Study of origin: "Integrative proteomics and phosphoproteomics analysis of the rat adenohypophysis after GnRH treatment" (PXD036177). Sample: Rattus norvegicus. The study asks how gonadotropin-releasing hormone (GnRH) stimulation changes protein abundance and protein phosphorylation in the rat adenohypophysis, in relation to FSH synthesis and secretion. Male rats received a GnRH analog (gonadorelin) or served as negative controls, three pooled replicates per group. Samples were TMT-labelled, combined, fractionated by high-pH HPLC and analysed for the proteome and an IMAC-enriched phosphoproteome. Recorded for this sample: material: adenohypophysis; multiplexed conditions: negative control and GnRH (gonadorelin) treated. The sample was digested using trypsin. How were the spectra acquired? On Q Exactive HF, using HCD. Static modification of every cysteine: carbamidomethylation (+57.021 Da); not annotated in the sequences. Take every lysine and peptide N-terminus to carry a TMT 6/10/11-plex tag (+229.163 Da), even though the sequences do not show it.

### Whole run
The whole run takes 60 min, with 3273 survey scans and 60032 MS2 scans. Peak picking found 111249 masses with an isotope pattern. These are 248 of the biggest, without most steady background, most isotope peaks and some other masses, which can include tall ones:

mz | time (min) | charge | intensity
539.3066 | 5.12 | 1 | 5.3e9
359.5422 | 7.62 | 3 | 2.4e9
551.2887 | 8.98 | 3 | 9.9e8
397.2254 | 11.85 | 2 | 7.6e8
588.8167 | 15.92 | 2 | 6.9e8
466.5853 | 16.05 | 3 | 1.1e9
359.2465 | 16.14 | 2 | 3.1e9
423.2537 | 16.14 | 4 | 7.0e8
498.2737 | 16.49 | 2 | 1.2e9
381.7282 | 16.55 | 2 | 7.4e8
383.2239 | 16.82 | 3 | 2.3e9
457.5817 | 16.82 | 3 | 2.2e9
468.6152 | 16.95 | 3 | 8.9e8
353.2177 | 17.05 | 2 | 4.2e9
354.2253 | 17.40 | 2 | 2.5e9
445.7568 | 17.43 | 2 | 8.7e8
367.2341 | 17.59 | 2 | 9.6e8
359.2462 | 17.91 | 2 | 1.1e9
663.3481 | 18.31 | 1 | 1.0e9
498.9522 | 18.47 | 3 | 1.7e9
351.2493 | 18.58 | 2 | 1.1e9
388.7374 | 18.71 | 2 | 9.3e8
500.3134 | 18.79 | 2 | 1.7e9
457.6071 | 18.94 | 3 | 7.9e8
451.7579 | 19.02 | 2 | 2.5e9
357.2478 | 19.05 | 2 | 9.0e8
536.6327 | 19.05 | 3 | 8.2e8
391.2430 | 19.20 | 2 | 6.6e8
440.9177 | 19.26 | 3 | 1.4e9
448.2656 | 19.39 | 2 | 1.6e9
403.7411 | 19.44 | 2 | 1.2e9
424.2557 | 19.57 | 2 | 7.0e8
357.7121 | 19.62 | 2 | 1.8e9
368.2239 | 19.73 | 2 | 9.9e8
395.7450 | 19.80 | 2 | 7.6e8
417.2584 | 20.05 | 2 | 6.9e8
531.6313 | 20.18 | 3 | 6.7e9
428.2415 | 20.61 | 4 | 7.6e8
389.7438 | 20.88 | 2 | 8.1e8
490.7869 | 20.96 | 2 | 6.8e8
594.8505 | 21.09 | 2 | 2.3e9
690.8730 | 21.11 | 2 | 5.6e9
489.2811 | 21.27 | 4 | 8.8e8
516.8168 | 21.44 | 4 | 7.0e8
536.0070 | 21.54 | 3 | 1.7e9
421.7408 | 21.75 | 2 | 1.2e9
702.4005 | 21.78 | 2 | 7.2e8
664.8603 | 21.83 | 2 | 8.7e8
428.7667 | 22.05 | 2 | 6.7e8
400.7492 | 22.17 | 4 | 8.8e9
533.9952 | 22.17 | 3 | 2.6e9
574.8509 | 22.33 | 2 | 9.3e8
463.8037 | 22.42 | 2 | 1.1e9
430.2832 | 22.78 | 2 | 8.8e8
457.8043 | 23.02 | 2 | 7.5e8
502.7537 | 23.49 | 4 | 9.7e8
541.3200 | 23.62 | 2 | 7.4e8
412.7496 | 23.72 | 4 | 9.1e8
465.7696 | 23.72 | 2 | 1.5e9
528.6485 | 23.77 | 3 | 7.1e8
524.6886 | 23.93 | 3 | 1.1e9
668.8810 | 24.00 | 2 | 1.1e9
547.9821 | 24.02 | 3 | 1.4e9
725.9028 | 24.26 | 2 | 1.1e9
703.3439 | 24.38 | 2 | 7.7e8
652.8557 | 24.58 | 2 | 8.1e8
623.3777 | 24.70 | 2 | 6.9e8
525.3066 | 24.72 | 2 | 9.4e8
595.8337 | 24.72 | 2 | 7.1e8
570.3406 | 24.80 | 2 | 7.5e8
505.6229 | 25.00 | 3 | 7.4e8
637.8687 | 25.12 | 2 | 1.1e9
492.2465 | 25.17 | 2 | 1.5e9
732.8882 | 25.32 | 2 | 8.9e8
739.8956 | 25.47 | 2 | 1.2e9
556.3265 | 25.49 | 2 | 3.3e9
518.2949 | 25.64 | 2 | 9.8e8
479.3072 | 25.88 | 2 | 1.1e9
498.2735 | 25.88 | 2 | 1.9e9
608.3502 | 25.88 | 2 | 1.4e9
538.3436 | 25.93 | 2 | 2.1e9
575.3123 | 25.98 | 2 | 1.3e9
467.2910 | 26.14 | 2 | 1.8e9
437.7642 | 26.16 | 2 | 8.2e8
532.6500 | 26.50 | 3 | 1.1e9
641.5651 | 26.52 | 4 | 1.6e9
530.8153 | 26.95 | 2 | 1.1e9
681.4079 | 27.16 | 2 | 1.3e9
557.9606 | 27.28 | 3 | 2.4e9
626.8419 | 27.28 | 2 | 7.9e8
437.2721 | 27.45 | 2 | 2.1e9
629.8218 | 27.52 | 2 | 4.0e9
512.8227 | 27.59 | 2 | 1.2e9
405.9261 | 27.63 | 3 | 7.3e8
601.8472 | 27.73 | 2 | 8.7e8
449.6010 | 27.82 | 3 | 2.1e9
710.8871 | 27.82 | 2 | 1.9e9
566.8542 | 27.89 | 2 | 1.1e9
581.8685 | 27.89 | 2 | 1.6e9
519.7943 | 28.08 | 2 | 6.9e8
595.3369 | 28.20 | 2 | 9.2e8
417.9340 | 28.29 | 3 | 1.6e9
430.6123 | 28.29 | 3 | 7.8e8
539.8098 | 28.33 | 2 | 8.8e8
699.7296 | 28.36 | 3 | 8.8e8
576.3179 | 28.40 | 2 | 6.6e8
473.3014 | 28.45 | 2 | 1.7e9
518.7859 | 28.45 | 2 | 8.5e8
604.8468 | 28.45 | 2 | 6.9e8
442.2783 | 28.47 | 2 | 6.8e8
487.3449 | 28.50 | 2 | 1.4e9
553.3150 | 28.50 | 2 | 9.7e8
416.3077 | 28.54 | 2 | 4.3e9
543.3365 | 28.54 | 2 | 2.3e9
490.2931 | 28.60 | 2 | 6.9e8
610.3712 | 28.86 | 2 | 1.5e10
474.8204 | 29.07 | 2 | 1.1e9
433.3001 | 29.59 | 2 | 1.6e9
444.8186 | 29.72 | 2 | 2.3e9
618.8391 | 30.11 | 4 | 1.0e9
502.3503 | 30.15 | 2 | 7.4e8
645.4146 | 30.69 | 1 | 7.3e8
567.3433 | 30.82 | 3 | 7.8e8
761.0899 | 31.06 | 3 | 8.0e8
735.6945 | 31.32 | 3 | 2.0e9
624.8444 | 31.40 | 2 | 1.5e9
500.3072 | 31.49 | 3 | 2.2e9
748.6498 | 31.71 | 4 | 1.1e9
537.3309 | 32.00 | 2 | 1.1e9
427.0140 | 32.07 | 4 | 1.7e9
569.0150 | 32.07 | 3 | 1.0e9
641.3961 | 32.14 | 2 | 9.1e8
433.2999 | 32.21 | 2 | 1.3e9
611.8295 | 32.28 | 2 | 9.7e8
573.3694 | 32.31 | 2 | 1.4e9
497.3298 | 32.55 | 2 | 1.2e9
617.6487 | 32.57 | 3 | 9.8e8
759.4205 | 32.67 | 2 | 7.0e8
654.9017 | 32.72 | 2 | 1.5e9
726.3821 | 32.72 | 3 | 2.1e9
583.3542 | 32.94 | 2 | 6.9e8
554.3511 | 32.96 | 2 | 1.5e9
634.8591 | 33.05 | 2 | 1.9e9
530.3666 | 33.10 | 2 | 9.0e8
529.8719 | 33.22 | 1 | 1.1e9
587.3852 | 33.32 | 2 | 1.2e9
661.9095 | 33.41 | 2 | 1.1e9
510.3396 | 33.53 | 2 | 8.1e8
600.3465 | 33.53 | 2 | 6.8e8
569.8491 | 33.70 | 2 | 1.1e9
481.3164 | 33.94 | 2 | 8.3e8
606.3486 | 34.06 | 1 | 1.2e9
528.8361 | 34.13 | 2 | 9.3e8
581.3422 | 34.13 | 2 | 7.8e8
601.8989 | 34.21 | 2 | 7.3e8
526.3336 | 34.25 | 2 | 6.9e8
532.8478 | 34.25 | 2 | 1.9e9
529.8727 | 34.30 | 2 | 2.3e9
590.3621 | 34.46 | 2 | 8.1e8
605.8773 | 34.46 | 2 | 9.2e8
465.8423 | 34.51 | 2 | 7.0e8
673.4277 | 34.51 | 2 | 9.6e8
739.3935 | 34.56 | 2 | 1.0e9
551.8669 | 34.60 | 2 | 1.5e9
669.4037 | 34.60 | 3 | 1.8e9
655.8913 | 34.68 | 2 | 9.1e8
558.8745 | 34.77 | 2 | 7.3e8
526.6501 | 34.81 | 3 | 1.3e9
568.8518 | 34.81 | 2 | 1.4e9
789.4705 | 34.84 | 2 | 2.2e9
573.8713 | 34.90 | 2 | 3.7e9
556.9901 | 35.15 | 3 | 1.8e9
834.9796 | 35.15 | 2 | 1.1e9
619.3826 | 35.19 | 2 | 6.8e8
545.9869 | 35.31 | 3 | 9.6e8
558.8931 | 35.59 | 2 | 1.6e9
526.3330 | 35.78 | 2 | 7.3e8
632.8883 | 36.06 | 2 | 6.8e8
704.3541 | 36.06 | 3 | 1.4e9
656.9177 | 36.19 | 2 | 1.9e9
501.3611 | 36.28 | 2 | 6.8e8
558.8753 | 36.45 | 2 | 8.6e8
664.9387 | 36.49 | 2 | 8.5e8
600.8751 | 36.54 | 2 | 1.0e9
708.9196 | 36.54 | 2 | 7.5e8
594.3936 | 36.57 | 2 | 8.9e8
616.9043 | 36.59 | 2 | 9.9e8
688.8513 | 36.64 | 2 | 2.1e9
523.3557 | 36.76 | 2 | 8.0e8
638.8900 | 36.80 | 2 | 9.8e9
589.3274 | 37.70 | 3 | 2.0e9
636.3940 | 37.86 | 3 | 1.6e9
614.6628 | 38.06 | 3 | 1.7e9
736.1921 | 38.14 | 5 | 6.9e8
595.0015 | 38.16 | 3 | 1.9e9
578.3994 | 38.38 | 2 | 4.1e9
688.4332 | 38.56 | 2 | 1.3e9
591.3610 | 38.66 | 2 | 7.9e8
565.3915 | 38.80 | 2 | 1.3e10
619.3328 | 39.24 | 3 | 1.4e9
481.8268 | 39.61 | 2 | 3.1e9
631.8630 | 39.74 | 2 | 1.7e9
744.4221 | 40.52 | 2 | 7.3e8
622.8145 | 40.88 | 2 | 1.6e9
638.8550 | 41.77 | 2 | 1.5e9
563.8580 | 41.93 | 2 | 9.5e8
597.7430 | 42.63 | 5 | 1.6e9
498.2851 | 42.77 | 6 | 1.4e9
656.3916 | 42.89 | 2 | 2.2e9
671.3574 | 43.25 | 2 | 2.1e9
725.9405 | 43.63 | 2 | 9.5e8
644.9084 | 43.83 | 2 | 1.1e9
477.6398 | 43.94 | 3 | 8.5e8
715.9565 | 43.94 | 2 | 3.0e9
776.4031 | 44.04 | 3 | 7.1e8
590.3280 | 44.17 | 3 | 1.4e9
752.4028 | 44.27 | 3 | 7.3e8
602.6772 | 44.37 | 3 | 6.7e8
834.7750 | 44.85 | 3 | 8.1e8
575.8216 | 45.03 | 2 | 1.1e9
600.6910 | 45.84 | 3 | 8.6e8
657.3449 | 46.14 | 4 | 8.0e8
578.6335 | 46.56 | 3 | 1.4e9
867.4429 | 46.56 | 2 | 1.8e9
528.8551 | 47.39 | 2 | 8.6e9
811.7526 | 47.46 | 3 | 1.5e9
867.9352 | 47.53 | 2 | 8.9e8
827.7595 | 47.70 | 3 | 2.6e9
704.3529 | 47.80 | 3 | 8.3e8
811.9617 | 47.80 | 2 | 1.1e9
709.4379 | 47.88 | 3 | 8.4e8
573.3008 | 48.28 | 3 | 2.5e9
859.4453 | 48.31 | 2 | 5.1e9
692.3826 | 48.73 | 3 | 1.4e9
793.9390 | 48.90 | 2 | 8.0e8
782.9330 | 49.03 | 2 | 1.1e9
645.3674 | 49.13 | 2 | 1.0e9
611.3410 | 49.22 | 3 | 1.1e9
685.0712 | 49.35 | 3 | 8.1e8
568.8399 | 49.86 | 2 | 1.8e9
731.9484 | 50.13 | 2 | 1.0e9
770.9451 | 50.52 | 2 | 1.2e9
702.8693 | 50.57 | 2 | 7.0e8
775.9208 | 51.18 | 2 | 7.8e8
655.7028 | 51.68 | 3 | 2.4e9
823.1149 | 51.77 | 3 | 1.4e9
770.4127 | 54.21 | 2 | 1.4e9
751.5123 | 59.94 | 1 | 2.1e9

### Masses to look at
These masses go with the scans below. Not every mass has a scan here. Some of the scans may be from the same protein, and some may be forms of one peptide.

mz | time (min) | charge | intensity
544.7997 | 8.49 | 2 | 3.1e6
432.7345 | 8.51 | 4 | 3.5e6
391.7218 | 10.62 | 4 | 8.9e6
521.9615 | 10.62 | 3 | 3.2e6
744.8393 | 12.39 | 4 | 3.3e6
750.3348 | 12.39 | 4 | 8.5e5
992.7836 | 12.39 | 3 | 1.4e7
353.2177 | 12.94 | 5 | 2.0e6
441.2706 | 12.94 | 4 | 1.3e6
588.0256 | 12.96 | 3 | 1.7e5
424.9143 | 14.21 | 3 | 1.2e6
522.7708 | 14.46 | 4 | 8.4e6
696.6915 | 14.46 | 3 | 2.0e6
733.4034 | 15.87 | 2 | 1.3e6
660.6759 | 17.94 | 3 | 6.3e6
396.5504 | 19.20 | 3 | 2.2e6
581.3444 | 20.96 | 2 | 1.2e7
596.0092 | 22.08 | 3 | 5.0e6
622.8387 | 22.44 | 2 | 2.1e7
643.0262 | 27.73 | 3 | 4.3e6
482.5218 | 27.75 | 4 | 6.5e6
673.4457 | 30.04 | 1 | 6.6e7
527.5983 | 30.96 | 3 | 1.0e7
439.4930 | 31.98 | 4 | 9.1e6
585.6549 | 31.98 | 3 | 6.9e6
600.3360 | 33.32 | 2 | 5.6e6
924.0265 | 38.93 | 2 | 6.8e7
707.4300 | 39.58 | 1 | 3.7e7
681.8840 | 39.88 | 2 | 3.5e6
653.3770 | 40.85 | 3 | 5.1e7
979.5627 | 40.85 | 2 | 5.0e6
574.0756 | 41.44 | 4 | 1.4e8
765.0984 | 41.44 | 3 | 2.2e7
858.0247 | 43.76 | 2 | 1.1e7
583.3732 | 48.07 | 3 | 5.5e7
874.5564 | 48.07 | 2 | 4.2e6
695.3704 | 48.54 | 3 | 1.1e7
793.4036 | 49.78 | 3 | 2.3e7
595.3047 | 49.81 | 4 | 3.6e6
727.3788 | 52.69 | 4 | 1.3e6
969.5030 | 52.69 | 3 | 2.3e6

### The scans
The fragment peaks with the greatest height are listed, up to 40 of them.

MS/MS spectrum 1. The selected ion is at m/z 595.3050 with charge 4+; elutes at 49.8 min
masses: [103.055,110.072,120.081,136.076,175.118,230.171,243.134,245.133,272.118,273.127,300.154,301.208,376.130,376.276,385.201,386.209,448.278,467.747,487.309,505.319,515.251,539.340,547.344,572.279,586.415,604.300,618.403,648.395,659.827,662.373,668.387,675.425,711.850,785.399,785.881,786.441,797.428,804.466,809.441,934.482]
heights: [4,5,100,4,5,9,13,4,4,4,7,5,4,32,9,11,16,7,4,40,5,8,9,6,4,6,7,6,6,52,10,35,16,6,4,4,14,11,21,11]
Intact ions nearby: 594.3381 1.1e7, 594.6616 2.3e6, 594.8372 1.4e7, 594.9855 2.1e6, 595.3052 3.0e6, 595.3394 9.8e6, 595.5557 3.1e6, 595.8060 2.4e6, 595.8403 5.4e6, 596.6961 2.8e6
Possible peptides: {"AFVDFFSQCLHEEYK": "99%"}
Ion assignments:
  120.081 imm. F
  662.373 b4
  376.276 y1
  809.441 b5
  448.278 b2
  711.850 y9++
  797.428 y4
  934.482 y5
  668.387 y3
  547.344 b3
  230.171 whole tag
  539.340 y2
  467.747 y5++
  604.300 y7++
  659.827 y8-NH3++
  110.072 imm. H
  301.208 b1
  376.130 int SQC
  136.076 imm. Y

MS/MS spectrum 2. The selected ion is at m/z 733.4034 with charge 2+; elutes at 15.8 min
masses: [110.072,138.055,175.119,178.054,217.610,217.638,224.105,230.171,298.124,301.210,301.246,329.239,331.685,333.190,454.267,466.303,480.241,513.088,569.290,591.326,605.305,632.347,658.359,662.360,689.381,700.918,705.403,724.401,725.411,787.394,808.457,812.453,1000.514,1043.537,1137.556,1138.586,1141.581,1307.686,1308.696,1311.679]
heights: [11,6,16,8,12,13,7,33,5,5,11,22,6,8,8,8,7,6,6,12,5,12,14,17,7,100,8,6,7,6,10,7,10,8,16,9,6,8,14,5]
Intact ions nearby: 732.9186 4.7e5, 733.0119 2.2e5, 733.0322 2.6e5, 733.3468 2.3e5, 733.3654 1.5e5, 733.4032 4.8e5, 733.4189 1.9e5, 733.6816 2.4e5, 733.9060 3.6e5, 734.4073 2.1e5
Possible peptides: {"VHNVEPVESAR": "99%"}
Ion assignments:
  230.171 whole tag
  329.239 b1
  175.119 y1
  1137.556 y10
  658.359 y6
  110.072 imm. H
  301.246 a1
  1000.514 y9
  808.457 b5
  333.190 y3
  466.303 b2
  569.290 y10++
  787.394 y7
  724.401 parent-H2O++

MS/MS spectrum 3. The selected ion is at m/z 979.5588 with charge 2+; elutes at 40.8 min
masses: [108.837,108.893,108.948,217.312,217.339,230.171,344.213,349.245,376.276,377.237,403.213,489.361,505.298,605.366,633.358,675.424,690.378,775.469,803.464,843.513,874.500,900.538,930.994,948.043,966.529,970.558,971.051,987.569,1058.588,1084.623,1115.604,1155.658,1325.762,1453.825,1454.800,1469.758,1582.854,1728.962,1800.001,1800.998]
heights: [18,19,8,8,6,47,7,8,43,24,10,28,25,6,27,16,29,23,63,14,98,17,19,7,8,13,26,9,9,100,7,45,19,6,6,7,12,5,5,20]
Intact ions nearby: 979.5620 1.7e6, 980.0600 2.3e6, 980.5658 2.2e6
Possible peptides: {"FQQGIAPSGPAGELK": "99%"}
Ion assignments:
  1084.623 y9
  874.500 b6
  803.464 b5
  230.171 whole tag
  1155.658 y10
  376.276 y1
  690.378 b4
  489.361 y2
  633.358 b3
  971.051 parent-NH3++
  505.298 b2
  377.237 b1
  775.469 a5
  1325.762 y12
  900.538 y7
  675.424 y4
  843.513 y6
  970.558 parent-H2O++
  1582.854 b14
  987.569 y8
  1058.588 b8
  349.245 a1
  1469.758 b13
  1115.604 b9
  1453.825 y13
  605.366 a3

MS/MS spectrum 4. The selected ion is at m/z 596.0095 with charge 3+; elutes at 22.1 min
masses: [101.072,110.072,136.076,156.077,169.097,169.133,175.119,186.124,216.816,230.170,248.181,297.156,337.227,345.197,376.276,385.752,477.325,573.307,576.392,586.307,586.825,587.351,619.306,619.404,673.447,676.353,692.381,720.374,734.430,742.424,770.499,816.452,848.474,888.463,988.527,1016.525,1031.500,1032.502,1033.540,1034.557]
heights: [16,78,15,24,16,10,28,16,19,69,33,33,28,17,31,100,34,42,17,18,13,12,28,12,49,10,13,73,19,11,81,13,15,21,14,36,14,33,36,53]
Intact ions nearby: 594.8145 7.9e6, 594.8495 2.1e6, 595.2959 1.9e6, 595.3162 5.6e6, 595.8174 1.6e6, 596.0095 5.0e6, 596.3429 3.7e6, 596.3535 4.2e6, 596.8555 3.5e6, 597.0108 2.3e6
Possible peptides: {"SSSQTPAQPPVTK": "99%"}
Ion assignments:
  385.752 y5++
  770.499 y5
  720.374 b5
  230.170 whole tag
  673.447 y4
  1016.525 b8
  477.325 y2
  297.156 int PAQ
  376.276 y1
  337.227 y4++
  888.463 b7
  576.392 y3
  101.072 imm. Q
  988.527 a8
  692.381 a5

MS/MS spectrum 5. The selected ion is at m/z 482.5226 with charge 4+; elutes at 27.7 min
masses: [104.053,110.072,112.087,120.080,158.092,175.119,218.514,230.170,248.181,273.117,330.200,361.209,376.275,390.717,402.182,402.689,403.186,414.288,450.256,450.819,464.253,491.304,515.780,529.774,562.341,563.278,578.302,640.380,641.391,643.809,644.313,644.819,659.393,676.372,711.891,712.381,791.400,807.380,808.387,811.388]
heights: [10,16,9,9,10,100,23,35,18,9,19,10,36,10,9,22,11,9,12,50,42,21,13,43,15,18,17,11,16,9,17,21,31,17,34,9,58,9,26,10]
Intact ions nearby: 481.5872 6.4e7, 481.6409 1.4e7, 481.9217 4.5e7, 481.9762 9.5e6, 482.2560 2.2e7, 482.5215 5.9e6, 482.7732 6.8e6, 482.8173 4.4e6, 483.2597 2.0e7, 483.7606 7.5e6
Possible peptides: {"RHEQFMPIPADK": "99%"}
Ion assignments:
  529.774 b6++
  464.253 b5++
  376.275 y1
  230.170 whole tag
  659.393 y4
  491.304 y2
  330.200 y4++
  578.302 b7++
  641.391 y4-H2O
  110.072 imm. H
  562.341 y3
  390.717 b4++
  104.053 imm. M
  112.087 imm. R-NH3
  120.080 imm. F

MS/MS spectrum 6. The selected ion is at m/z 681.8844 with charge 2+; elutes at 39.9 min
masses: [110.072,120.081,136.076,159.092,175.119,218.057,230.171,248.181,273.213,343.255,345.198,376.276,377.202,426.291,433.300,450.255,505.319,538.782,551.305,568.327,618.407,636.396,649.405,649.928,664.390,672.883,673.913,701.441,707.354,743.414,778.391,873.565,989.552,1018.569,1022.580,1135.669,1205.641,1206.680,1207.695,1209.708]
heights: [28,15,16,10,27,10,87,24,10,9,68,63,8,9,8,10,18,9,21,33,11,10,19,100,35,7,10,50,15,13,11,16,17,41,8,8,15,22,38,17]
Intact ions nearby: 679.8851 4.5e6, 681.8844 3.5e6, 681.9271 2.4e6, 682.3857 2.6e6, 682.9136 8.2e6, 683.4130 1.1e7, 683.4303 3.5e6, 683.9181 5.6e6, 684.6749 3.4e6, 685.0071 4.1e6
Possible peptides: {"N[Deamidated]SFQPISALR": "45%", "another sequence or form": "55%"}
Ion assignments:
  230.171 whole tag
  345.198 b1
  1018.569 y9
  175.119 y1
  551.305 a3
  120.081 imm. F
  707.354 b4
  672.883 parent-H2O++

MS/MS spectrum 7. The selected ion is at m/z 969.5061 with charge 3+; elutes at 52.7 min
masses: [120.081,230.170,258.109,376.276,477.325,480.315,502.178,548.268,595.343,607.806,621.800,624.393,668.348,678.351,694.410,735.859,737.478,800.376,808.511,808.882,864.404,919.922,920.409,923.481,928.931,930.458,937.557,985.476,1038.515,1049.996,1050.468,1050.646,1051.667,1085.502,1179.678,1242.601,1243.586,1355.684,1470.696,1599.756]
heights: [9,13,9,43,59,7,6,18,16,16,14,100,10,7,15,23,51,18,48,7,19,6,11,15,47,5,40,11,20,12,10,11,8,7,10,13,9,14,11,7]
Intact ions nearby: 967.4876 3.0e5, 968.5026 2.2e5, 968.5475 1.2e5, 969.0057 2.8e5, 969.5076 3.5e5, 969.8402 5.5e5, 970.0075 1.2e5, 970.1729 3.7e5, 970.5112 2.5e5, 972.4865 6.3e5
Possible peptides: {"LHDVNN[Deamidated]DGFLDEQELEALFTK": "70%", "LHDVN[Deamidated]NDGFLDEQELEALFTK": "30%"}
The fragments leave the site open.
Ion assignments, assuming the first:
  624.393 y3
  477.325 y2
  737.478 y4
  808.511 y5
  928.931 b14++
  376.276 y1
  937.557 y6
  735.859 b11++
  1038.515 b7
  864.404 b13++
  548.268 b8++
  800.376 b12++
  595.343 b3
  923.481 b6
  694.410 b4
  1355.684 b10
  621.800 b9++
  230.170 whole tag
  1242.601 b9
  1049.996 b16++
  1050.646 y7
  920.409 b14-NH3++
  1470.696 b11
  985.476 b15++
  1179.678 y8
  120.081 imm. F
  258.109 int EQ
  678.351 b10++
  480.315 b2
  1599.756 b12
  1085.502 b17++
  919.922 b14-H2O++
  502.178 int DEQE

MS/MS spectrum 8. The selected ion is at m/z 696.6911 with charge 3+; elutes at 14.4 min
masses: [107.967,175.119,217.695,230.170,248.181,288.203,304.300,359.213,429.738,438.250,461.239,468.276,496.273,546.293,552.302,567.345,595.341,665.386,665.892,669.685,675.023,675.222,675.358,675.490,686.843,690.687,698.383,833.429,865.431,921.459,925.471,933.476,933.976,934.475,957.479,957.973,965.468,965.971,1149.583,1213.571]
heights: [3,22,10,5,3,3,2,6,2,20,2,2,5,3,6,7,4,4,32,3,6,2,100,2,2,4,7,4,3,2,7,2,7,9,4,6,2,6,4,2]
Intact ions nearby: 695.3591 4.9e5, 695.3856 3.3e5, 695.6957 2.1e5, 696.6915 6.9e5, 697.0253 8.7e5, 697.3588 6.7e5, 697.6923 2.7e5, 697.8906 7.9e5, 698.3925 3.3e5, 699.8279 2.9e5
Possible peptides: {"EHVM[Oxidation]NEIDNNKDR": "99%"}
Ion assignments:
  675.358 parent-CH4SO+++
  175.119 y1
  438.250 y5++
  567.345 a3
  957.973 b12++ isotope
  359.213 b1
  552.302 y7++
  496.273 b2
  230.170 whole tag
  957.479 b12++
  690.687 parent-H2O+++
  1149.583 b8-CH4SO
  595.341 b3
  833.429 y12-CH4SO++
  865.431 y12++
  468.276 a2
  429.738 y5-NH3++
  921.459 b6-CH4SO
  1213.571 b8

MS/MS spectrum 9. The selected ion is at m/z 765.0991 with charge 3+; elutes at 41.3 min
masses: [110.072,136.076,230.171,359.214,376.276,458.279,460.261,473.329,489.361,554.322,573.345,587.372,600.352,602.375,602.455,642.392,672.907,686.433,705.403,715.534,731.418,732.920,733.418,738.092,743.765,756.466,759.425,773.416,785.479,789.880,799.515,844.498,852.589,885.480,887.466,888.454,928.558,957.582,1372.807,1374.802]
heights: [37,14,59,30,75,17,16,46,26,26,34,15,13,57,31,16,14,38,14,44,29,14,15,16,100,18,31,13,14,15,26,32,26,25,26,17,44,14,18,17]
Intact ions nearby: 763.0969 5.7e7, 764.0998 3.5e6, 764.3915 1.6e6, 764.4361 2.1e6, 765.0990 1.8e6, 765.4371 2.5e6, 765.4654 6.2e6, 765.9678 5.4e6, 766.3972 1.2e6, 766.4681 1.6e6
Possible peptides: {"LDALQDTGM[Oxidation]NHHLLLK": "99%"}
Ion assignments:
  743.765 parent-CH4SO+++
  376.276 y1
  230.171 whole tag
  715.534 y4
  110.072 imm. H
  759.425 parent-NH3+++
  602.455 y3
  852.589 y5
  489.361 y2
  885.480 b6
  458.279 b2
  642.392 b4
  789.880 b12++
Looks chimeric with: ETLIIEPEK/2 at m/z 765.46, with b2 460.261, b3 573.345, y3 602.375, b4 686.433, y4 731.418, b5 799.515, y5 844.498, b6 928.558, y6 957.582

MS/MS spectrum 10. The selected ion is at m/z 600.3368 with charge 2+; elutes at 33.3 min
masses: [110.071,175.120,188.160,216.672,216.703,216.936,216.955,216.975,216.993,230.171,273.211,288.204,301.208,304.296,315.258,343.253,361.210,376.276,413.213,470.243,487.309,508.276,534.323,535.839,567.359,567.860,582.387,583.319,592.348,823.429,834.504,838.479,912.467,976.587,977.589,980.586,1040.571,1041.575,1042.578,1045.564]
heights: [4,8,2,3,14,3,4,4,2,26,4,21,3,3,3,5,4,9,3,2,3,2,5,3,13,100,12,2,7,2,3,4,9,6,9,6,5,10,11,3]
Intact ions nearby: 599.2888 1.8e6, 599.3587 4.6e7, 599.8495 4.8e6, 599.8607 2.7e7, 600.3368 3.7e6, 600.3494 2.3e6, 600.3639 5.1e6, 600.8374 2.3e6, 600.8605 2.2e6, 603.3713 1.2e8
Possible peptides: {"IYQYDLR": "90%"}
Ion assignments:
  230.171 whole tag
  288.204 y2
  912.467 b5
  175.120 y1
  343.253 b1
  315.258 a1

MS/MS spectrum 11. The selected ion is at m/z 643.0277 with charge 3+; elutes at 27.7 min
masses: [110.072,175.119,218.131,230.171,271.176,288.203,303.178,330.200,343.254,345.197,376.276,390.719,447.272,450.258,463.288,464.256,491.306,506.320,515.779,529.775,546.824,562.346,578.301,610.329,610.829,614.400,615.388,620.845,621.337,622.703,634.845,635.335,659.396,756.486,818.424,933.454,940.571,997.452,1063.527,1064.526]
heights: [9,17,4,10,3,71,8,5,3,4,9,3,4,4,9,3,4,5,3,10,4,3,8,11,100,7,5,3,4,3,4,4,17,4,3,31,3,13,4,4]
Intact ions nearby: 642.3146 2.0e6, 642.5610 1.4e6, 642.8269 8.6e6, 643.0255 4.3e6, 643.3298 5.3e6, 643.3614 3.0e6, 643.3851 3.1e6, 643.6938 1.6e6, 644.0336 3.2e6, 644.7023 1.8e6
The same neutral mass as scan 5, at another charge and at about the same time. The peaks in common include scan 5's b5++, b6++, b7++, y1, y2, y3, y4 and y4++.
Possible peptides: {"RHEQFMPIPADK": "99%"}
Ion assignments:
  659.396 y4
  230.171 whole tag
  529.775 b6++
  110.072 imm. H
  376.276 y1
  578.301 b7++
  330.200 y4++
  491.306 y2
  634.845 b8++
  464.256 b5++
  562.346 y3
  390.719 b4++

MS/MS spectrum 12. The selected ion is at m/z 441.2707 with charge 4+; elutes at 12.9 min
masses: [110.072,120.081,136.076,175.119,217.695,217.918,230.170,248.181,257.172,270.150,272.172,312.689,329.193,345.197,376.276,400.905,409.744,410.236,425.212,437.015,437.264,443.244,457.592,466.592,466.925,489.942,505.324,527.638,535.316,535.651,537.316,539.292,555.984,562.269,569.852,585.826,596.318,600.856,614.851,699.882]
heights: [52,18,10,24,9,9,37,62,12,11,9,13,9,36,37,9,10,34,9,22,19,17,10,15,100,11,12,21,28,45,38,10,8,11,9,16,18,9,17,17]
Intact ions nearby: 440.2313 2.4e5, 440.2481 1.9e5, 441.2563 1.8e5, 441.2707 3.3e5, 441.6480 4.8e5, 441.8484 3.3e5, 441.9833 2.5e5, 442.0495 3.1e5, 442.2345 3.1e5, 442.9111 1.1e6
Possible peptides: {"TRHEEFKK": "65%", "another sequence or form": "35%"}
Ion assignments:
  110.072 imm. H
  376.276 y1
  230.170 whole tag
  437.015 parent-NH3++++
  437.264 parent-NH3++++ isotope
  120.081 imm. F
  312.689 b3++
  505.324 y4++
  569.852 y5++

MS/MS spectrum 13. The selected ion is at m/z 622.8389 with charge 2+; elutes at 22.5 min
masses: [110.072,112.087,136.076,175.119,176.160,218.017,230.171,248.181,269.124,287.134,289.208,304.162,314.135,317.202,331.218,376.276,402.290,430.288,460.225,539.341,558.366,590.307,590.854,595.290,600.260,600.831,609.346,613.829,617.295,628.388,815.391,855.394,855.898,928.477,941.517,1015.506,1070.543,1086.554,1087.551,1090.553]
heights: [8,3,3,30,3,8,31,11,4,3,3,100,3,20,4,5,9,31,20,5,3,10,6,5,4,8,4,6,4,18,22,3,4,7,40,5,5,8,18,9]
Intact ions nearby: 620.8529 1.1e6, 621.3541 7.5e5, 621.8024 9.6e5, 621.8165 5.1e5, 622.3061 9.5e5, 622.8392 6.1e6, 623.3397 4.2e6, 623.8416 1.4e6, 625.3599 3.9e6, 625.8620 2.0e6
Possible peptides: {"SLPTPTDER": "99%"}
Ion assignments:
  304.162 y2
  941.517 b7
  230.171 whole tag
  430.288 b2
  175.119 y1
  815.391 y7
  317.202 b1
  628.388 b4
  402.290 a2
  928.477 y8
  613.829 parent-H2O++
  600.260 y5-NH3
  617.295 y5
  112.087 imm. R-NH3
  289.208 a1
  314.135 int PTD
  287.134 y2-NH3

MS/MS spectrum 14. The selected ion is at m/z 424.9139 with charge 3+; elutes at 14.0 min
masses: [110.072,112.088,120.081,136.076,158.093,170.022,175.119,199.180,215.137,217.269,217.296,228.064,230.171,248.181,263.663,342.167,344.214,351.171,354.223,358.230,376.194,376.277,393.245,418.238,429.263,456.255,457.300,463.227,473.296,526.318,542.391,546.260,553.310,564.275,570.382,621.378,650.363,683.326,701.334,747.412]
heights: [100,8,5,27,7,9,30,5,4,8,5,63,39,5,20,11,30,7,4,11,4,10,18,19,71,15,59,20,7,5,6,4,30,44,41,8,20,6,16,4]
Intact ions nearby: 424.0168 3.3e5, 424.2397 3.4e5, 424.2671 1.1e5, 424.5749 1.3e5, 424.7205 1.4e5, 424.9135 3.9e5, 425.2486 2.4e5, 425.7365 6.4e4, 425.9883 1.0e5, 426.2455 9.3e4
Possible peptides: {"QAPPPPPPSR": "99%"}
Ion assignments:
  429.263 b2
  230.171 whole tag
  175.119 y1
  553.310 y5
  650.363 y6
  456.255 y4
  358.230 b1
  112.088 imm. R-NH3
  158.093 y1-NH3
  526.318 b3
  747.412 y7

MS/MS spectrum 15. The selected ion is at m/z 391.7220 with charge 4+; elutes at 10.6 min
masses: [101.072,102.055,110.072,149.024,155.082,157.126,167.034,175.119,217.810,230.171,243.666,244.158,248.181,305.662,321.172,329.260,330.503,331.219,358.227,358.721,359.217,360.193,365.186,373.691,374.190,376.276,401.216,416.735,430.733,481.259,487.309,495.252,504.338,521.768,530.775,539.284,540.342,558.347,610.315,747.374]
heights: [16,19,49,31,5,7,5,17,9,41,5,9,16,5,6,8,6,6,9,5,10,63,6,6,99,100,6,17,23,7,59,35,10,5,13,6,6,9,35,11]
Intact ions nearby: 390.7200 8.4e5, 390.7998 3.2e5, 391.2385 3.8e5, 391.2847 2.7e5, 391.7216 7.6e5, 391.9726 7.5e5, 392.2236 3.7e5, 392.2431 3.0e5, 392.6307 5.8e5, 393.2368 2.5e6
Possible peptides: {"QHDHLEAQK": "99%"}
Ion assignments:
  376.276 y1
  374.190 b4++
  487.309 y2-NH3
  110.072 imm. H
  230.171 whole tag
  495.252 b6++
  610.315 b3
  430.733 b5++
  102.055 imm. E
  101.072 imm. Q
  530.775 b7++
  747.374 b4
  504.338 y2
  358.227 b1
  244.158 y2-NH3++
  558.347 y3-NH3
  365.186 b4-H2O++
  330.503 b6+++
  521.768 b7-H2O++
  305.662 b3++

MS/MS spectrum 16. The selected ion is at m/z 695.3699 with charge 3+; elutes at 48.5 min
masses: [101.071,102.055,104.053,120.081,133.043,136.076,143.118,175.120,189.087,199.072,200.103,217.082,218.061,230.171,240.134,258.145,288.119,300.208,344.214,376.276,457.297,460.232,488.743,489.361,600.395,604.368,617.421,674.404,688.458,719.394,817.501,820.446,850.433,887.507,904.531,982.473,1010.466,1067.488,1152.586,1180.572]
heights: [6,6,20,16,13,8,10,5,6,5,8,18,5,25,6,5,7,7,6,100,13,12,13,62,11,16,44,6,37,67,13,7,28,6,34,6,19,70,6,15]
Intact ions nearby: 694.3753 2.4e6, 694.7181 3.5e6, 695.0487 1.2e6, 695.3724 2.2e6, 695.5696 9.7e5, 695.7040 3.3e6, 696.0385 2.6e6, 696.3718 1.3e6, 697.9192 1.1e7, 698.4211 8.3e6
Possible peptides: {"NLFDMCGISEAQLK": "99%"}
Ion assignments:
  376.276 y1
  1067.488 b7
  719.394 b4
  489.361 y2
  617.421 y3
  688.458 y4
  904.531 y6
  850.433 b5
  230.171 whole tag
  104.053 imm. M
  1010.466 b6
  217.082 int SE
  120.081 imm. F
  604.368 b3
  1180.572 b8
  817.501 y5
  457.297 b2
  133.043 imm. C(cam)
  600.395 y3-NH3
  200.103 int AQ
  288.119 int SEA
  102.055 imm. E
  240.134 int GIS-H2O
  887.507 y6-NH3
  189.087 int SE-CO
  982.473 a6
  101.071 imm. Q
  344.214 b1
  218.061 int CG
  258.145 int GIS
  199.072 int SE-H2O

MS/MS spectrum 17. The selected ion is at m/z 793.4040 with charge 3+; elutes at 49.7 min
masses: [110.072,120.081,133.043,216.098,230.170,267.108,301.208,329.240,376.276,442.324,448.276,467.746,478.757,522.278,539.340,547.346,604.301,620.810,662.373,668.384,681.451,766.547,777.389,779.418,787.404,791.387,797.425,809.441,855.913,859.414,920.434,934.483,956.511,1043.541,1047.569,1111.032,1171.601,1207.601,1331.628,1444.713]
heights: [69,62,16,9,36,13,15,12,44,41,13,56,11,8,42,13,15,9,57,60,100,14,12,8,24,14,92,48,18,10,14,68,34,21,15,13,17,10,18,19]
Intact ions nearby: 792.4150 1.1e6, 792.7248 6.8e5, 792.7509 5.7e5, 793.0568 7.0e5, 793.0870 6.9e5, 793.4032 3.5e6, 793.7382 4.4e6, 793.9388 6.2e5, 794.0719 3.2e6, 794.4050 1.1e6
The same neutral mass as scan 1, at another charge and at about the same time. Recurring here: that scan's b5, y1, y2, y3, y4, y5, y5++ and y7++.
Possible peptides: {"AFVDFFSQCLHEEYK": "99%"}
Ion assignments:
  797.425 y4
  110.072 imm. H
  934.483 y5
  120.081 imm. F
  668.384 y3
  662.373 b4
  467.746 y5++
  809.441 b5
  376.276 y1
  539.340 y2
  230.170 whole tag
  956.511 b6
  787.404 parent-H2O+++
  1043.541 b7
  1444.713 b10
  1331.628 b9
  855.913 b12++
  1171.601 b8
  133.043 imm. C(cam)
  604.301 y7++
  1047.569 y6
  301.208 b1
  920.434 b13++
  791.387 b11++
  267.108 int HE
  547.346 b3
  448.276 b2
  1207.601 y7
  216.098 int SQ
  779.418 y4-H2O

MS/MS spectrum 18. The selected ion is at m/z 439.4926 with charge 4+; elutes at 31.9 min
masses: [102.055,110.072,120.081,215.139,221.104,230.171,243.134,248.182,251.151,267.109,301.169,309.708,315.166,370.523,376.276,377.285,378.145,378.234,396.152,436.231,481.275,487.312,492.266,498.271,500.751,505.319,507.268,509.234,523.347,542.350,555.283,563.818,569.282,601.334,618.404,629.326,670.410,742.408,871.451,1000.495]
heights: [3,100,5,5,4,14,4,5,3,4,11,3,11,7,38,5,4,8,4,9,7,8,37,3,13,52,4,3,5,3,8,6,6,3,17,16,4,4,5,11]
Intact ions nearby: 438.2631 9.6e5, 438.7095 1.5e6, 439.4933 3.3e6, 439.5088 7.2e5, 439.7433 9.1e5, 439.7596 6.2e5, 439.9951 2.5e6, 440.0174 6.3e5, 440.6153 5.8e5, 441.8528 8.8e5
Possible peptides: {"FDHLEEHLEK": "99%"}
Ion assignments:
  110.072 imm. H
  505.319 y2
  376.276 y1
  492.266 b2
  618.404 y3
  629.326 b3
  230.171 whole tag
  500.751 b6++
  1000.495 b6
  315.166 b3++
  436.231 b5++
  378.234 y4++
  487.312 y2-H2O
  569.282 b7++
  563.818 y7++
  120.081 imm. F
  871.451 b5
  215.139 int LE-CO
  267.109 int EH
  243.134 int LE
  396.152 int EEH
  742.408 b4
  498.271 y6-H2O++
  251.151 int HL
  509.234 int HLEE
  309.708 y3++
  102.055 imm. E
  601.334 a3

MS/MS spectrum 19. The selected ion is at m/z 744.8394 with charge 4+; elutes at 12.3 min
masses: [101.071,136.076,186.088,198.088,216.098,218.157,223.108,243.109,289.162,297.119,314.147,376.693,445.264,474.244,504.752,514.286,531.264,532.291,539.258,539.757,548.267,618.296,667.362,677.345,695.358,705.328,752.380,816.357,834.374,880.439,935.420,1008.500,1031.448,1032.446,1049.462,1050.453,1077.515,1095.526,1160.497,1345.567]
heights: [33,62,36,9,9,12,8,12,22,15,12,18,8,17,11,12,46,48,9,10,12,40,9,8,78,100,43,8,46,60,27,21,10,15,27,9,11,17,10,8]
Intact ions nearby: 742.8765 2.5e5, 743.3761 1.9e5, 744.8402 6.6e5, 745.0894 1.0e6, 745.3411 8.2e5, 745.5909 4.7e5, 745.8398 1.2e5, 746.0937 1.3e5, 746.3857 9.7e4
Possible peptides: {"QSSYGQQSYNNQGQQNTESSGGQGGR": "99%"}
Ion assignments:
  705.328 y8
  695.358 b4
  136.076 imm. Y
  880.439 b6
  532.291 b3
  531.264 y6
  834.374 y9
  752.380 b5
  618.296 y7
  186.088 int GQ
  101.071 imm. Q
  935.420 y10
  1049.462 y11
  289.162 y3
  1008.500 b7
  474.244 y5
  1095.526 b8
  1032.446 y11-NH3
  243.109 int NQ
  314.147 int GQQ
  514.286 b3-H2O
  1077.515 b8-H2O
  1160.497 y12-NH3
  1031.448 y11-H2O
  667.362 a4
  216.098 int QS
  198.088 int QS-H2O
  677.345 b4-H2O
  445.264 b2
  816.357 y9-H2O
  1345.567 y14-NH3

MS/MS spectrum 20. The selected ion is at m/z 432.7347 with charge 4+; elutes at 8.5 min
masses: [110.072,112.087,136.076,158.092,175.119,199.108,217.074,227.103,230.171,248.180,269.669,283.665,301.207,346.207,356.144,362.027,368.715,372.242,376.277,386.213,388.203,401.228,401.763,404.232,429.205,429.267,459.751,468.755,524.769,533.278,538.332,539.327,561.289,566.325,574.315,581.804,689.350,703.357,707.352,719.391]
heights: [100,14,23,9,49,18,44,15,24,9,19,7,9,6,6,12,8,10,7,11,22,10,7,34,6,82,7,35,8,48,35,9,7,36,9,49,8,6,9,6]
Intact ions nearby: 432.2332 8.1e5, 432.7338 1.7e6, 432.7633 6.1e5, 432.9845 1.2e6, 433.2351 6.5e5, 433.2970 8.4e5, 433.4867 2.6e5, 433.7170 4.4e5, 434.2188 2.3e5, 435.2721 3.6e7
Possible peptides: {"AAGHPEEAPPRPNR": "99%"}
Ion assignments:
  110.072 imm. H
  429.267 b3
  581.804 y10++
  175.119 y1
  533.278 y9++
  566.325 b4
  468.755 y8++
  538.332 a4
  404.232 y7++
  230.171 whole tag
  388.203 y10+++
  199.108 int PE-CO
  227.103 int PE
  112.087 imm. R-NH3
  386.213 y3
  372.242 b2
  158.092 y1-NH3
  301.207 b1
  524.769 y9-NH3++
  368.715 y6++
  283.665 b4++
  459.751 y8-H2O++
  356.144 int PEE
  719.391 y6-NH3

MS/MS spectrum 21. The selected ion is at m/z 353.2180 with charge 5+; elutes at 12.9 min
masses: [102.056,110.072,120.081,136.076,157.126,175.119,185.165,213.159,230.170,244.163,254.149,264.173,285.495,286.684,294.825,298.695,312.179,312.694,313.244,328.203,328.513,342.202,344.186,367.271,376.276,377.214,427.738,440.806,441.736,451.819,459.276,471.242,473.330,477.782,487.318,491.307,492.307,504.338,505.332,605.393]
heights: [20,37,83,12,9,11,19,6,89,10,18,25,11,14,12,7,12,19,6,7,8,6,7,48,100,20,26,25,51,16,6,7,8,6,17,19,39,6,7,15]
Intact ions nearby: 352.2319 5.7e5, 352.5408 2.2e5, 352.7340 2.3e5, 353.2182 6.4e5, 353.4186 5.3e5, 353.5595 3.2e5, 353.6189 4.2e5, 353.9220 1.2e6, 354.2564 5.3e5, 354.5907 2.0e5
Possible peptides: {"TRHEEFKK": "99%"}
Ion assignments:
  376.276 y1
  230.170 whole tag
  120.081 imm. F
  441.736 b5++
  367.271 y2++
  110.072 imm. H
  440.806 y3++
  102.056 imm. E
  377.214 b4++
  312.694 b3++
  487.318 b2
  294.825 b5+++
  244.163 b2++
  505.332 y4++

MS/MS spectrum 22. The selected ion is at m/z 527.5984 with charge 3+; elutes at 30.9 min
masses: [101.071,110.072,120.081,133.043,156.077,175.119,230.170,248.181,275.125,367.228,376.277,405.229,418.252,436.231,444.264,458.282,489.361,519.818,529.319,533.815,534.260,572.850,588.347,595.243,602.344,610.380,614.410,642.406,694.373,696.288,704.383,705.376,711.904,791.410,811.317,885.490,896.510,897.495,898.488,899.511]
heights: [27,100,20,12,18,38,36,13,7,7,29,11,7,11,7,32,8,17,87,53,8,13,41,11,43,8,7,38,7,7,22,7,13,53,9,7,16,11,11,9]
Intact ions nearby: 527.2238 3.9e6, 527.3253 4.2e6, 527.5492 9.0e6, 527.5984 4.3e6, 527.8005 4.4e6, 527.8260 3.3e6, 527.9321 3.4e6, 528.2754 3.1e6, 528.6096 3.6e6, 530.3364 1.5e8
Against scan 9, the neutral mass is about 712.50 Da lighter. Shared peaks include scan 9's b2, b4 and b6.
Possible peptides: {"LDALQDTGMNHH": "99%"}
Ion assignments:
  110.072 imm. H
  529.319 b3
  642.406 b4
  230.170 whole tag
  458.282 b2
  101.071 imm. Q
  156.077 y1
  595.243 y5
  811.317 y7
  696.288 y6
  885.490 b6
  614.410 a4
  275.125 y2-H2O

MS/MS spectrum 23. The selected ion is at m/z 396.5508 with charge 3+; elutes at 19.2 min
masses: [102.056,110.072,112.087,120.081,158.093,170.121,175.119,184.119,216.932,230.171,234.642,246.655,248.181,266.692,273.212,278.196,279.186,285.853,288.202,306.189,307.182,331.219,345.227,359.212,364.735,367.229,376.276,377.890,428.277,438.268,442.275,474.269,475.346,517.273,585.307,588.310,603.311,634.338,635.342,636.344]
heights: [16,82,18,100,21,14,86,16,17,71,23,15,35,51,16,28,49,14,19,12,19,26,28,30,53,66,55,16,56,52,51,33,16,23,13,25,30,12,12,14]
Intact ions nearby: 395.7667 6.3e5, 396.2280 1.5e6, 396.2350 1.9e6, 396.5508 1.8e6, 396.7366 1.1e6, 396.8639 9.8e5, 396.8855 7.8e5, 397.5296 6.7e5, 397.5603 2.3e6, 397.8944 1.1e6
Possible peptides: {"HAFEEGLR": "99%"}
Ion assignments:
  120.081 imm. F
  175.119 y1
  110.072 imm. H
  230.171 whole tag
  367.229 b1
  438.268 b2
  474.269 y4
  603.311 y5
  345.227 y3
  158.093 y1-NH3
  288.202 y2
  112.087 imm. R-NH3
  102.056 imm. E
  184.119 b1++
  585.307 y5-H2O

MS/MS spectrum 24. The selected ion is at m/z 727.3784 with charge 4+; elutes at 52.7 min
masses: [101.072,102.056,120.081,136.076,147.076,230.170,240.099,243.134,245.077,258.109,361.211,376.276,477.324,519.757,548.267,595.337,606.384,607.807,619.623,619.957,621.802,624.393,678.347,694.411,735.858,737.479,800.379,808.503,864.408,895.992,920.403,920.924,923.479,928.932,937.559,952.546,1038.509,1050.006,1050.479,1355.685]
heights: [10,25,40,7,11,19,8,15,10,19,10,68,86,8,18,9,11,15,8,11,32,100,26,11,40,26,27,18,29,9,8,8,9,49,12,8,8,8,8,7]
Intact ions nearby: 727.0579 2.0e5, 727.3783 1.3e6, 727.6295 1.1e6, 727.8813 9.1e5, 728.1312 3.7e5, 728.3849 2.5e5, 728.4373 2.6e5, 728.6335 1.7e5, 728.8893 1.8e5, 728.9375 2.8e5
Possible peptides: {"LHDVNN[Deamidated]DGFLDEQELEALFTK": "55%", "LHDVN[Deamidated]NDGFLDEQELEALFTK": "40%"}
The fragments leave the site open.
Ion assignments, assuming the first:
  624.393 y3
  477.324 y2
  376.276 y1
  928.932 b14++
  120.081 imm. F
  735.858 b11++
  621.802 b9++
  864.408 b13++
  800.379 b12++
  737.479 y4
  678.347 b10++
  102.056 imm. E
  258.109 int EQ
  230.170 whole tag
  548.267 b8++
  243.134 int EL
  937.559 y6
  606.384 y3-H2O
  694.411 b4
  245.077 int DE
  101.072 imm. Q
  595.337 b3
  923.479 b6
  1038.509 b7
  519.757 b7++
  240.099 int EQ-H2O
  1355.685 b10

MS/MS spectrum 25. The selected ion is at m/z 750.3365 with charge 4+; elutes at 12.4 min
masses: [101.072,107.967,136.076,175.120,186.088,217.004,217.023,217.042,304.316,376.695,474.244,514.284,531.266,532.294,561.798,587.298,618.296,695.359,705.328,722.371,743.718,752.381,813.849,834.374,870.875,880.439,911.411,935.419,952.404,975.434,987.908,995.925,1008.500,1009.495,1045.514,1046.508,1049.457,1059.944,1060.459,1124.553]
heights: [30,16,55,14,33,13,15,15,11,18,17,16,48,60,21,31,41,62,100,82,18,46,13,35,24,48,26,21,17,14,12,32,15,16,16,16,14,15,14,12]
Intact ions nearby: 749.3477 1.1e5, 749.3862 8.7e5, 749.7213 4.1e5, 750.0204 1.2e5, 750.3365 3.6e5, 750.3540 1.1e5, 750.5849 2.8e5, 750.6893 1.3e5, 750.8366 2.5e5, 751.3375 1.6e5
Possible peptides: unidentified

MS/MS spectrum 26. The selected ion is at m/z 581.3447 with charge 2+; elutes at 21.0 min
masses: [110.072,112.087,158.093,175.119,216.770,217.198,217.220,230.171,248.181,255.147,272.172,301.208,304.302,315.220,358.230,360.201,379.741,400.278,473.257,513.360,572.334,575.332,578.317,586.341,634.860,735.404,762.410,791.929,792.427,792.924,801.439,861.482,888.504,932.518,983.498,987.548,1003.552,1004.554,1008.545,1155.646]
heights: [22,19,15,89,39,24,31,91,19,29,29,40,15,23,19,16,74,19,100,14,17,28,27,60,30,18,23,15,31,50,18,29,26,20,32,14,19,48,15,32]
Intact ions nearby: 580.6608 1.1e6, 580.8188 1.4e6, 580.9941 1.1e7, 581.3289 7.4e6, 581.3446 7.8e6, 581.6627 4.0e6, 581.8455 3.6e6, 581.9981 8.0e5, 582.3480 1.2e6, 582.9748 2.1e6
Possible peptides: {"AVLSSSNVR": "99%"}
Ion assignments:
  230.171 whole tag
  175.119 y1
  301.208 b1
  861.482 y8
  888.504 b7
  762.410 y7
  400.278 b2
  112.087 imm. R-NH3
  572.334 parent-H2O++
  158.093 y1-NH3
  513.360 b3

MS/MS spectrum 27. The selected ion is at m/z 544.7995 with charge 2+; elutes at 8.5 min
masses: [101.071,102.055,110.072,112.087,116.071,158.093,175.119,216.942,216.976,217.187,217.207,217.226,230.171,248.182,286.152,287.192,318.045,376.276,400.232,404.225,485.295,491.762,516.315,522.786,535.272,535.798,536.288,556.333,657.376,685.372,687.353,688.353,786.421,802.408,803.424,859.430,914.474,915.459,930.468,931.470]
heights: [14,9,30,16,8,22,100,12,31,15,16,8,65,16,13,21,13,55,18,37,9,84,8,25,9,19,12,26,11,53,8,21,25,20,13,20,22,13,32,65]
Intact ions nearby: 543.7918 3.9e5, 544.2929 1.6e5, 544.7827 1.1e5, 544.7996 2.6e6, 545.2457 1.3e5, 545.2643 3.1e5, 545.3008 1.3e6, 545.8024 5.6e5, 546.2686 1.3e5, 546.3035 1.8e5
Possible peptides: {"GPTAETQR": "98%"}
Ion assignments:
  175.119 y1
  230.171 whole tag
  685.372 b5
  404.225 y3
  556.333 b4
  786.421 b6
  158.093 y1-NH3
  914.474 b7
  287.192 b1
  802.408 y7
  535.798 parent-H2O++
  112.087 imm. R-NH3
  101.071 imm. Q
  286.152 y2-NH3
  536.288 parent-NH3++
  657.376 a5
  102.055 imm. E
  485.295 b3

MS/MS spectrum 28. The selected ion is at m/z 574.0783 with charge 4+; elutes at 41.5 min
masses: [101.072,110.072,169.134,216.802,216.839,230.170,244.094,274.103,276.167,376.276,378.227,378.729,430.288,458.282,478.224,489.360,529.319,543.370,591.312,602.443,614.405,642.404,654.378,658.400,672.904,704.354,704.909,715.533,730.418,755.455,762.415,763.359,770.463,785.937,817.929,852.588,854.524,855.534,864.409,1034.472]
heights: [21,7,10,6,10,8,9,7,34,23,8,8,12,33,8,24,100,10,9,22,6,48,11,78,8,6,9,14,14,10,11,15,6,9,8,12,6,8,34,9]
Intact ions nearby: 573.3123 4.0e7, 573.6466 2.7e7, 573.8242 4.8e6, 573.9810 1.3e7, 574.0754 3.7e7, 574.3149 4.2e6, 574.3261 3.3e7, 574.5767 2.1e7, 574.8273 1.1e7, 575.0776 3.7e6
Same neutral mass as scan 9, in a different charge state and at about the same time. Recurring here: that scan's b2, b4, y1, y2, y3, y4 and y5.
Possible peptides: {"LDALQDTGM[Oxidation]NHHLLLK": "90%"}
Ion assignments:
  529.319 b3
  642.404 b4
  458.282 b2
  489.360 y2
  376.276 y1
  602.443 y3
  101.072 imm. Q
  715.533 y4
  730.418 y11-CH4SO++
  430.288 a2
  852.588 y5
  654.378 y9++
  762.415 y11++
  704.909 y10++
  244.094 int QD
  230.170 whole tag
  817.929 y12-NH3++
  672.904 y10-CH4SO++
  110.072 imm. H
  274.103 int DTG
  614.405 a4
  770.463 b5

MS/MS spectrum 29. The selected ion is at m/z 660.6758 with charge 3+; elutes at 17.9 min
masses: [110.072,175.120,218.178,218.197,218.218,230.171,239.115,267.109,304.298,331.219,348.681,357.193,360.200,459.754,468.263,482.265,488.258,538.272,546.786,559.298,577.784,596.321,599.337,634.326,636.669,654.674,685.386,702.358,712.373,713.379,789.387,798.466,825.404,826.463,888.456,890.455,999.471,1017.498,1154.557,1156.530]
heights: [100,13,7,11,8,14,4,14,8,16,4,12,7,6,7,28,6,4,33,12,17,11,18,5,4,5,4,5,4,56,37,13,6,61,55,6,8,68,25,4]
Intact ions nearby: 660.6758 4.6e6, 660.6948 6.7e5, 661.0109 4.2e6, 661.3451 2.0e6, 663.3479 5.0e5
Possible peptides: {"TPGNNLHEVETAQGQR": "99%"}
Ion assignments:
  110.072 imm. H
  1017.498 y9
  826.463 b6
  713.379 b5
  888.456 y8
  789.387 y7
  546.786 b8++
  482.265 b7++
  1154.557 y10
  599.337 b4
  577.784 y10++
  331.219 b1
  230.171 whole tag
  267.109 int HE
  175.120 y1
  798.466 a6
  559.298 y5
  596.321 b9++
  360.200 y3
  825.404 y15++
  488.258 y4
  654.674 parent-H2O+++
  634.326 y11++
  702.358 b11-H2O++
  685.386 a5
  538.272 b8-NH3++
  239.115 int HE-CO

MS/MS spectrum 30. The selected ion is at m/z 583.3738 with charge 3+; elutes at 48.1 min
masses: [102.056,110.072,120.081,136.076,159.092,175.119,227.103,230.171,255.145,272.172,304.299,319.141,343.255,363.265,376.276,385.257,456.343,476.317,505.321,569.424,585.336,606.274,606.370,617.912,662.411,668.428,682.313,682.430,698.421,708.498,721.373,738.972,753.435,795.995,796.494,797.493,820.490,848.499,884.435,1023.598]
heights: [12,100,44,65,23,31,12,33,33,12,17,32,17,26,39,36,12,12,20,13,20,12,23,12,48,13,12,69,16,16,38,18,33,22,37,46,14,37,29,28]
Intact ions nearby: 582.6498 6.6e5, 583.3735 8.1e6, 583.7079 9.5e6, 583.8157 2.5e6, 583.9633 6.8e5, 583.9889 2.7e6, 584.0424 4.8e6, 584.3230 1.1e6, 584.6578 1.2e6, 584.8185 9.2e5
Possible peptides: {"LLLRPEVLAEIPR": "99%"}
Ion assignments:
  682.430 b10++
  797.493 y7
  385.257 y3
  255.145 y2-NH3
  230.171 whole tag
  175.119 y1
  363.265 b4++
  585.336 y5
  738.972 b11++
  343.255 b1
  708.498 b4-NH3
  698.421 y6
  569.424 b3
  617.912 b9++
  456.343 b2
  102.056 imm. E
  476.317 b6++
  272.172 y2

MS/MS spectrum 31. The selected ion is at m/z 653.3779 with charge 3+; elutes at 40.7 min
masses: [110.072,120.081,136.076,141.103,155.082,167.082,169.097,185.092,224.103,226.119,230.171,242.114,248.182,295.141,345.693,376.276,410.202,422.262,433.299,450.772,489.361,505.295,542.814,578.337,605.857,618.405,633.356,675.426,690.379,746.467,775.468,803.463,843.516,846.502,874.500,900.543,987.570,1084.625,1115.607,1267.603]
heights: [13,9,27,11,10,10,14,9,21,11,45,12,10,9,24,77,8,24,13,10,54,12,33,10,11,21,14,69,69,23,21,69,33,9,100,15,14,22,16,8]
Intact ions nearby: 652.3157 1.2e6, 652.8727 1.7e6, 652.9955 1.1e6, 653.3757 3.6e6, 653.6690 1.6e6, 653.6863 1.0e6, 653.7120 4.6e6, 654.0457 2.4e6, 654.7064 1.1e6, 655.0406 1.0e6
Same neutral mass as scan 3, at another charge and at about the same time. Recurring here: scan 3's b9, y1, y2, y4, y6, y7, y8 and y9.
Possible peptides: {"FQQGIAPSGPAGELK": "99%"}
Ion assignments:
  874.500 b6
  376.276 y1
  675.426 y4
  690.379 b4
  803.463 b5
  489.361 y2
  230.171 whole tag
  542.814 y9++
  843.516 y6
  422.262 y6++
  746.467 y5
  1084.625 y9
  618.405 y3
  775.468 a5
  224.103 int PSG-H2O
  1115.607 b9
  900.543 y7
  987.570 y8
  169.097 int AP
  633.356 b3
  505.295 b2
  242.114 int PSG
  141.103 int AP-CO
  226.119 int GPA
  450.772 y7++
  167.082 int PS-H2O
  155.082 int GP
  578.337 y10++
  120.081 imm. F
  185.092 int PS
  846.502 a6
  410.202 int PSGPA

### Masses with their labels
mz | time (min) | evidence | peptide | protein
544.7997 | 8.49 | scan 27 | GPTAETQR | Pappa2
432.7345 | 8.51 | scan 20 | AAGHPEEAPPRPNR | Cabin1
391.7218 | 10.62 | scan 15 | QHDHLEAQK | Nucb2
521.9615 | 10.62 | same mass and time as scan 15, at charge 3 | QHDHLEAQK | Nucb2
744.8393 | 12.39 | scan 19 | QSSYGQQSYNNQGQQNTESSGGQGGR | Taf15
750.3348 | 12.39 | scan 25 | unlabelled | -
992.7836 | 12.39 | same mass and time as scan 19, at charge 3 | QSSYGQQSYNNQGQQNTESSGGQGGR | Taf15
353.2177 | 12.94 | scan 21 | TRHEEFKK | Nucb2
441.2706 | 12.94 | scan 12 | TRHEEFKK (uncertain) | Nucb2, if the peptide is right
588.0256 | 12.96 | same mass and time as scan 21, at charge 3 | TRHEEFKK | Nucb2
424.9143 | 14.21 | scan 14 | QAPPPPPPSR | Wasl (or a close relative)
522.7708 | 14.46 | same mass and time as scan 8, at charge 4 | EHVM[Oxidation]NEIDNNKDR | Nucb2
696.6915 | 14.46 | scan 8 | EHVM[Oxidation]NEIDNNKDR | Nucb2
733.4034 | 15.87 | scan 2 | VHNVEPVESAR | Nucb2
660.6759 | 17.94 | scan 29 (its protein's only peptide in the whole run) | TPGNNLHEVETAQGQR | Eif1ad (rests on one peptide)
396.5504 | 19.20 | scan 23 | HAFEEGLR | Cabin1
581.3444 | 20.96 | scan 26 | AVLSSSNVR | Rbm10
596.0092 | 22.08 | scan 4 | SSSQTPAQPPVTK | Prrc2c
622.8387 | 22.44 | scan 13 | SLPTPTDER | Prrc2c
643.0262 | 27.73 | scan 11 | RHEQFMPIPADK | Prrc2c
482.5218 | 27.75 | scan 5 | RHEQFMPIPADK | Prrc2c
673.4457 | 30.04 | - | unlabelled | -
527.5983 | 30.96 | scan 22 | LDALQDTGMNHH | Nucb2
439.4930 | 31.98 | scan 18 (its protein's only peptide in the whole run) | FDHLEEHLEK | Med10 (rests on one peptide)
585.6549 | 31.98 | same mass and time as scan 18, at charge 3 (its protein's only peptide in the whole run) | FDHLEEHLEK | Med10 (rests on one peptide)
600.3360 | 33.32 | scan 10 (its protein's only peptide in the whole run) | IYQYDLR | Nedd1 (rests on one peptide)
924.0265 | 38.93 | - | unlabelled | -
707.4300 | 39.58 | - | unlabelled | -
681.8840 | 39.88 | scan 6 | N[Deamidated]SFQPISALR (only a guess) | Rbm10, if the peptide is right
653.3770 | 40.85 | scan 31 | FQQGIAPSGPAGELK | Nucb2
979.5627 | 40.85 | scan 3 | FQQGIAPSGPAGELK | Nucb2
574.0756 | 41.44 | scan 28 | LDALQDTGM[Oxidation]NHHLLLK | Nucb2
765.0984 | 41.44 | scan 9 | LDALQDTGM[Oxidation]NHHLLLK | Nucb2
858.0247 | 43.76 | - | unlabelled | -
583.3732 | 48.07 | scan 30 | LLLRPEVLAEIPR | Pappa2
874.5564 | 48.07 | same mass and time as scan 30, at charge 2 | LLLRPEVLAEIPR | Pappa2
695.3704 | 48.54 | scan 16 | NLFDMCGISEAQLK | Wasl
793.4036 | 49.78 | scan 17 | AFVDFFSQCLHEEYK | Hsd17b12
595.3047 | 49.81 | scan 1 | AFVDFFSQCLHEEYK | Hsd17b12
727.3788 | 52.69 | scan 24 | LHDVNN[Deamidated]DGFLDEQELEALFTK (site uncertain) | Nucb2
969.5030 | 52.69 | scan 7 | LHDVNN[Deamidated]DGFLDEQELEALFTK (site uncertain) | Nucb2

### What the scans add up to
- Scans 2, 3, 7, 8, 9, 15, 21, 22, 24, 28 and 31: 8 peptides of Nucleobindin-2 (Nucb2, Q9JI85). These scans cover residues 34-44, 122-137, 172-179, 252-272, 299-311, 378-386 and 401-415 of its 420 residues. Scan 12 may belong here too.
- Scans 4, 5, 11 and 13: 3 peptides of Proline-rich coiled-coil 2C (Prrc2c, A0ABK0LXS5). These scans cover residues 374-386, 894-902 and 1380-1391 of its 2864 residues.
- Scans 14 and 16: 2 peptides of Actin nucleation-promoting factor WASL (Wasl, O08816). These scans cover residues 231-244 and 272-281 of its 501 residues. 1 of the peptides could also come from a close relative.
- Scans 20 and 23: 2 peptides of Calcineurin-binding protein cabin-1 (Cabin1, O88480). These scans cover residues 145-152 and 1832-1845 of its 2182 residues.
- Scans 27 and 30: 2 peptides of Pappalysin 2 (Pappa2, A0A0G2JU68). These scans cover residues 181-188 and 272-284 of its 1788 residues.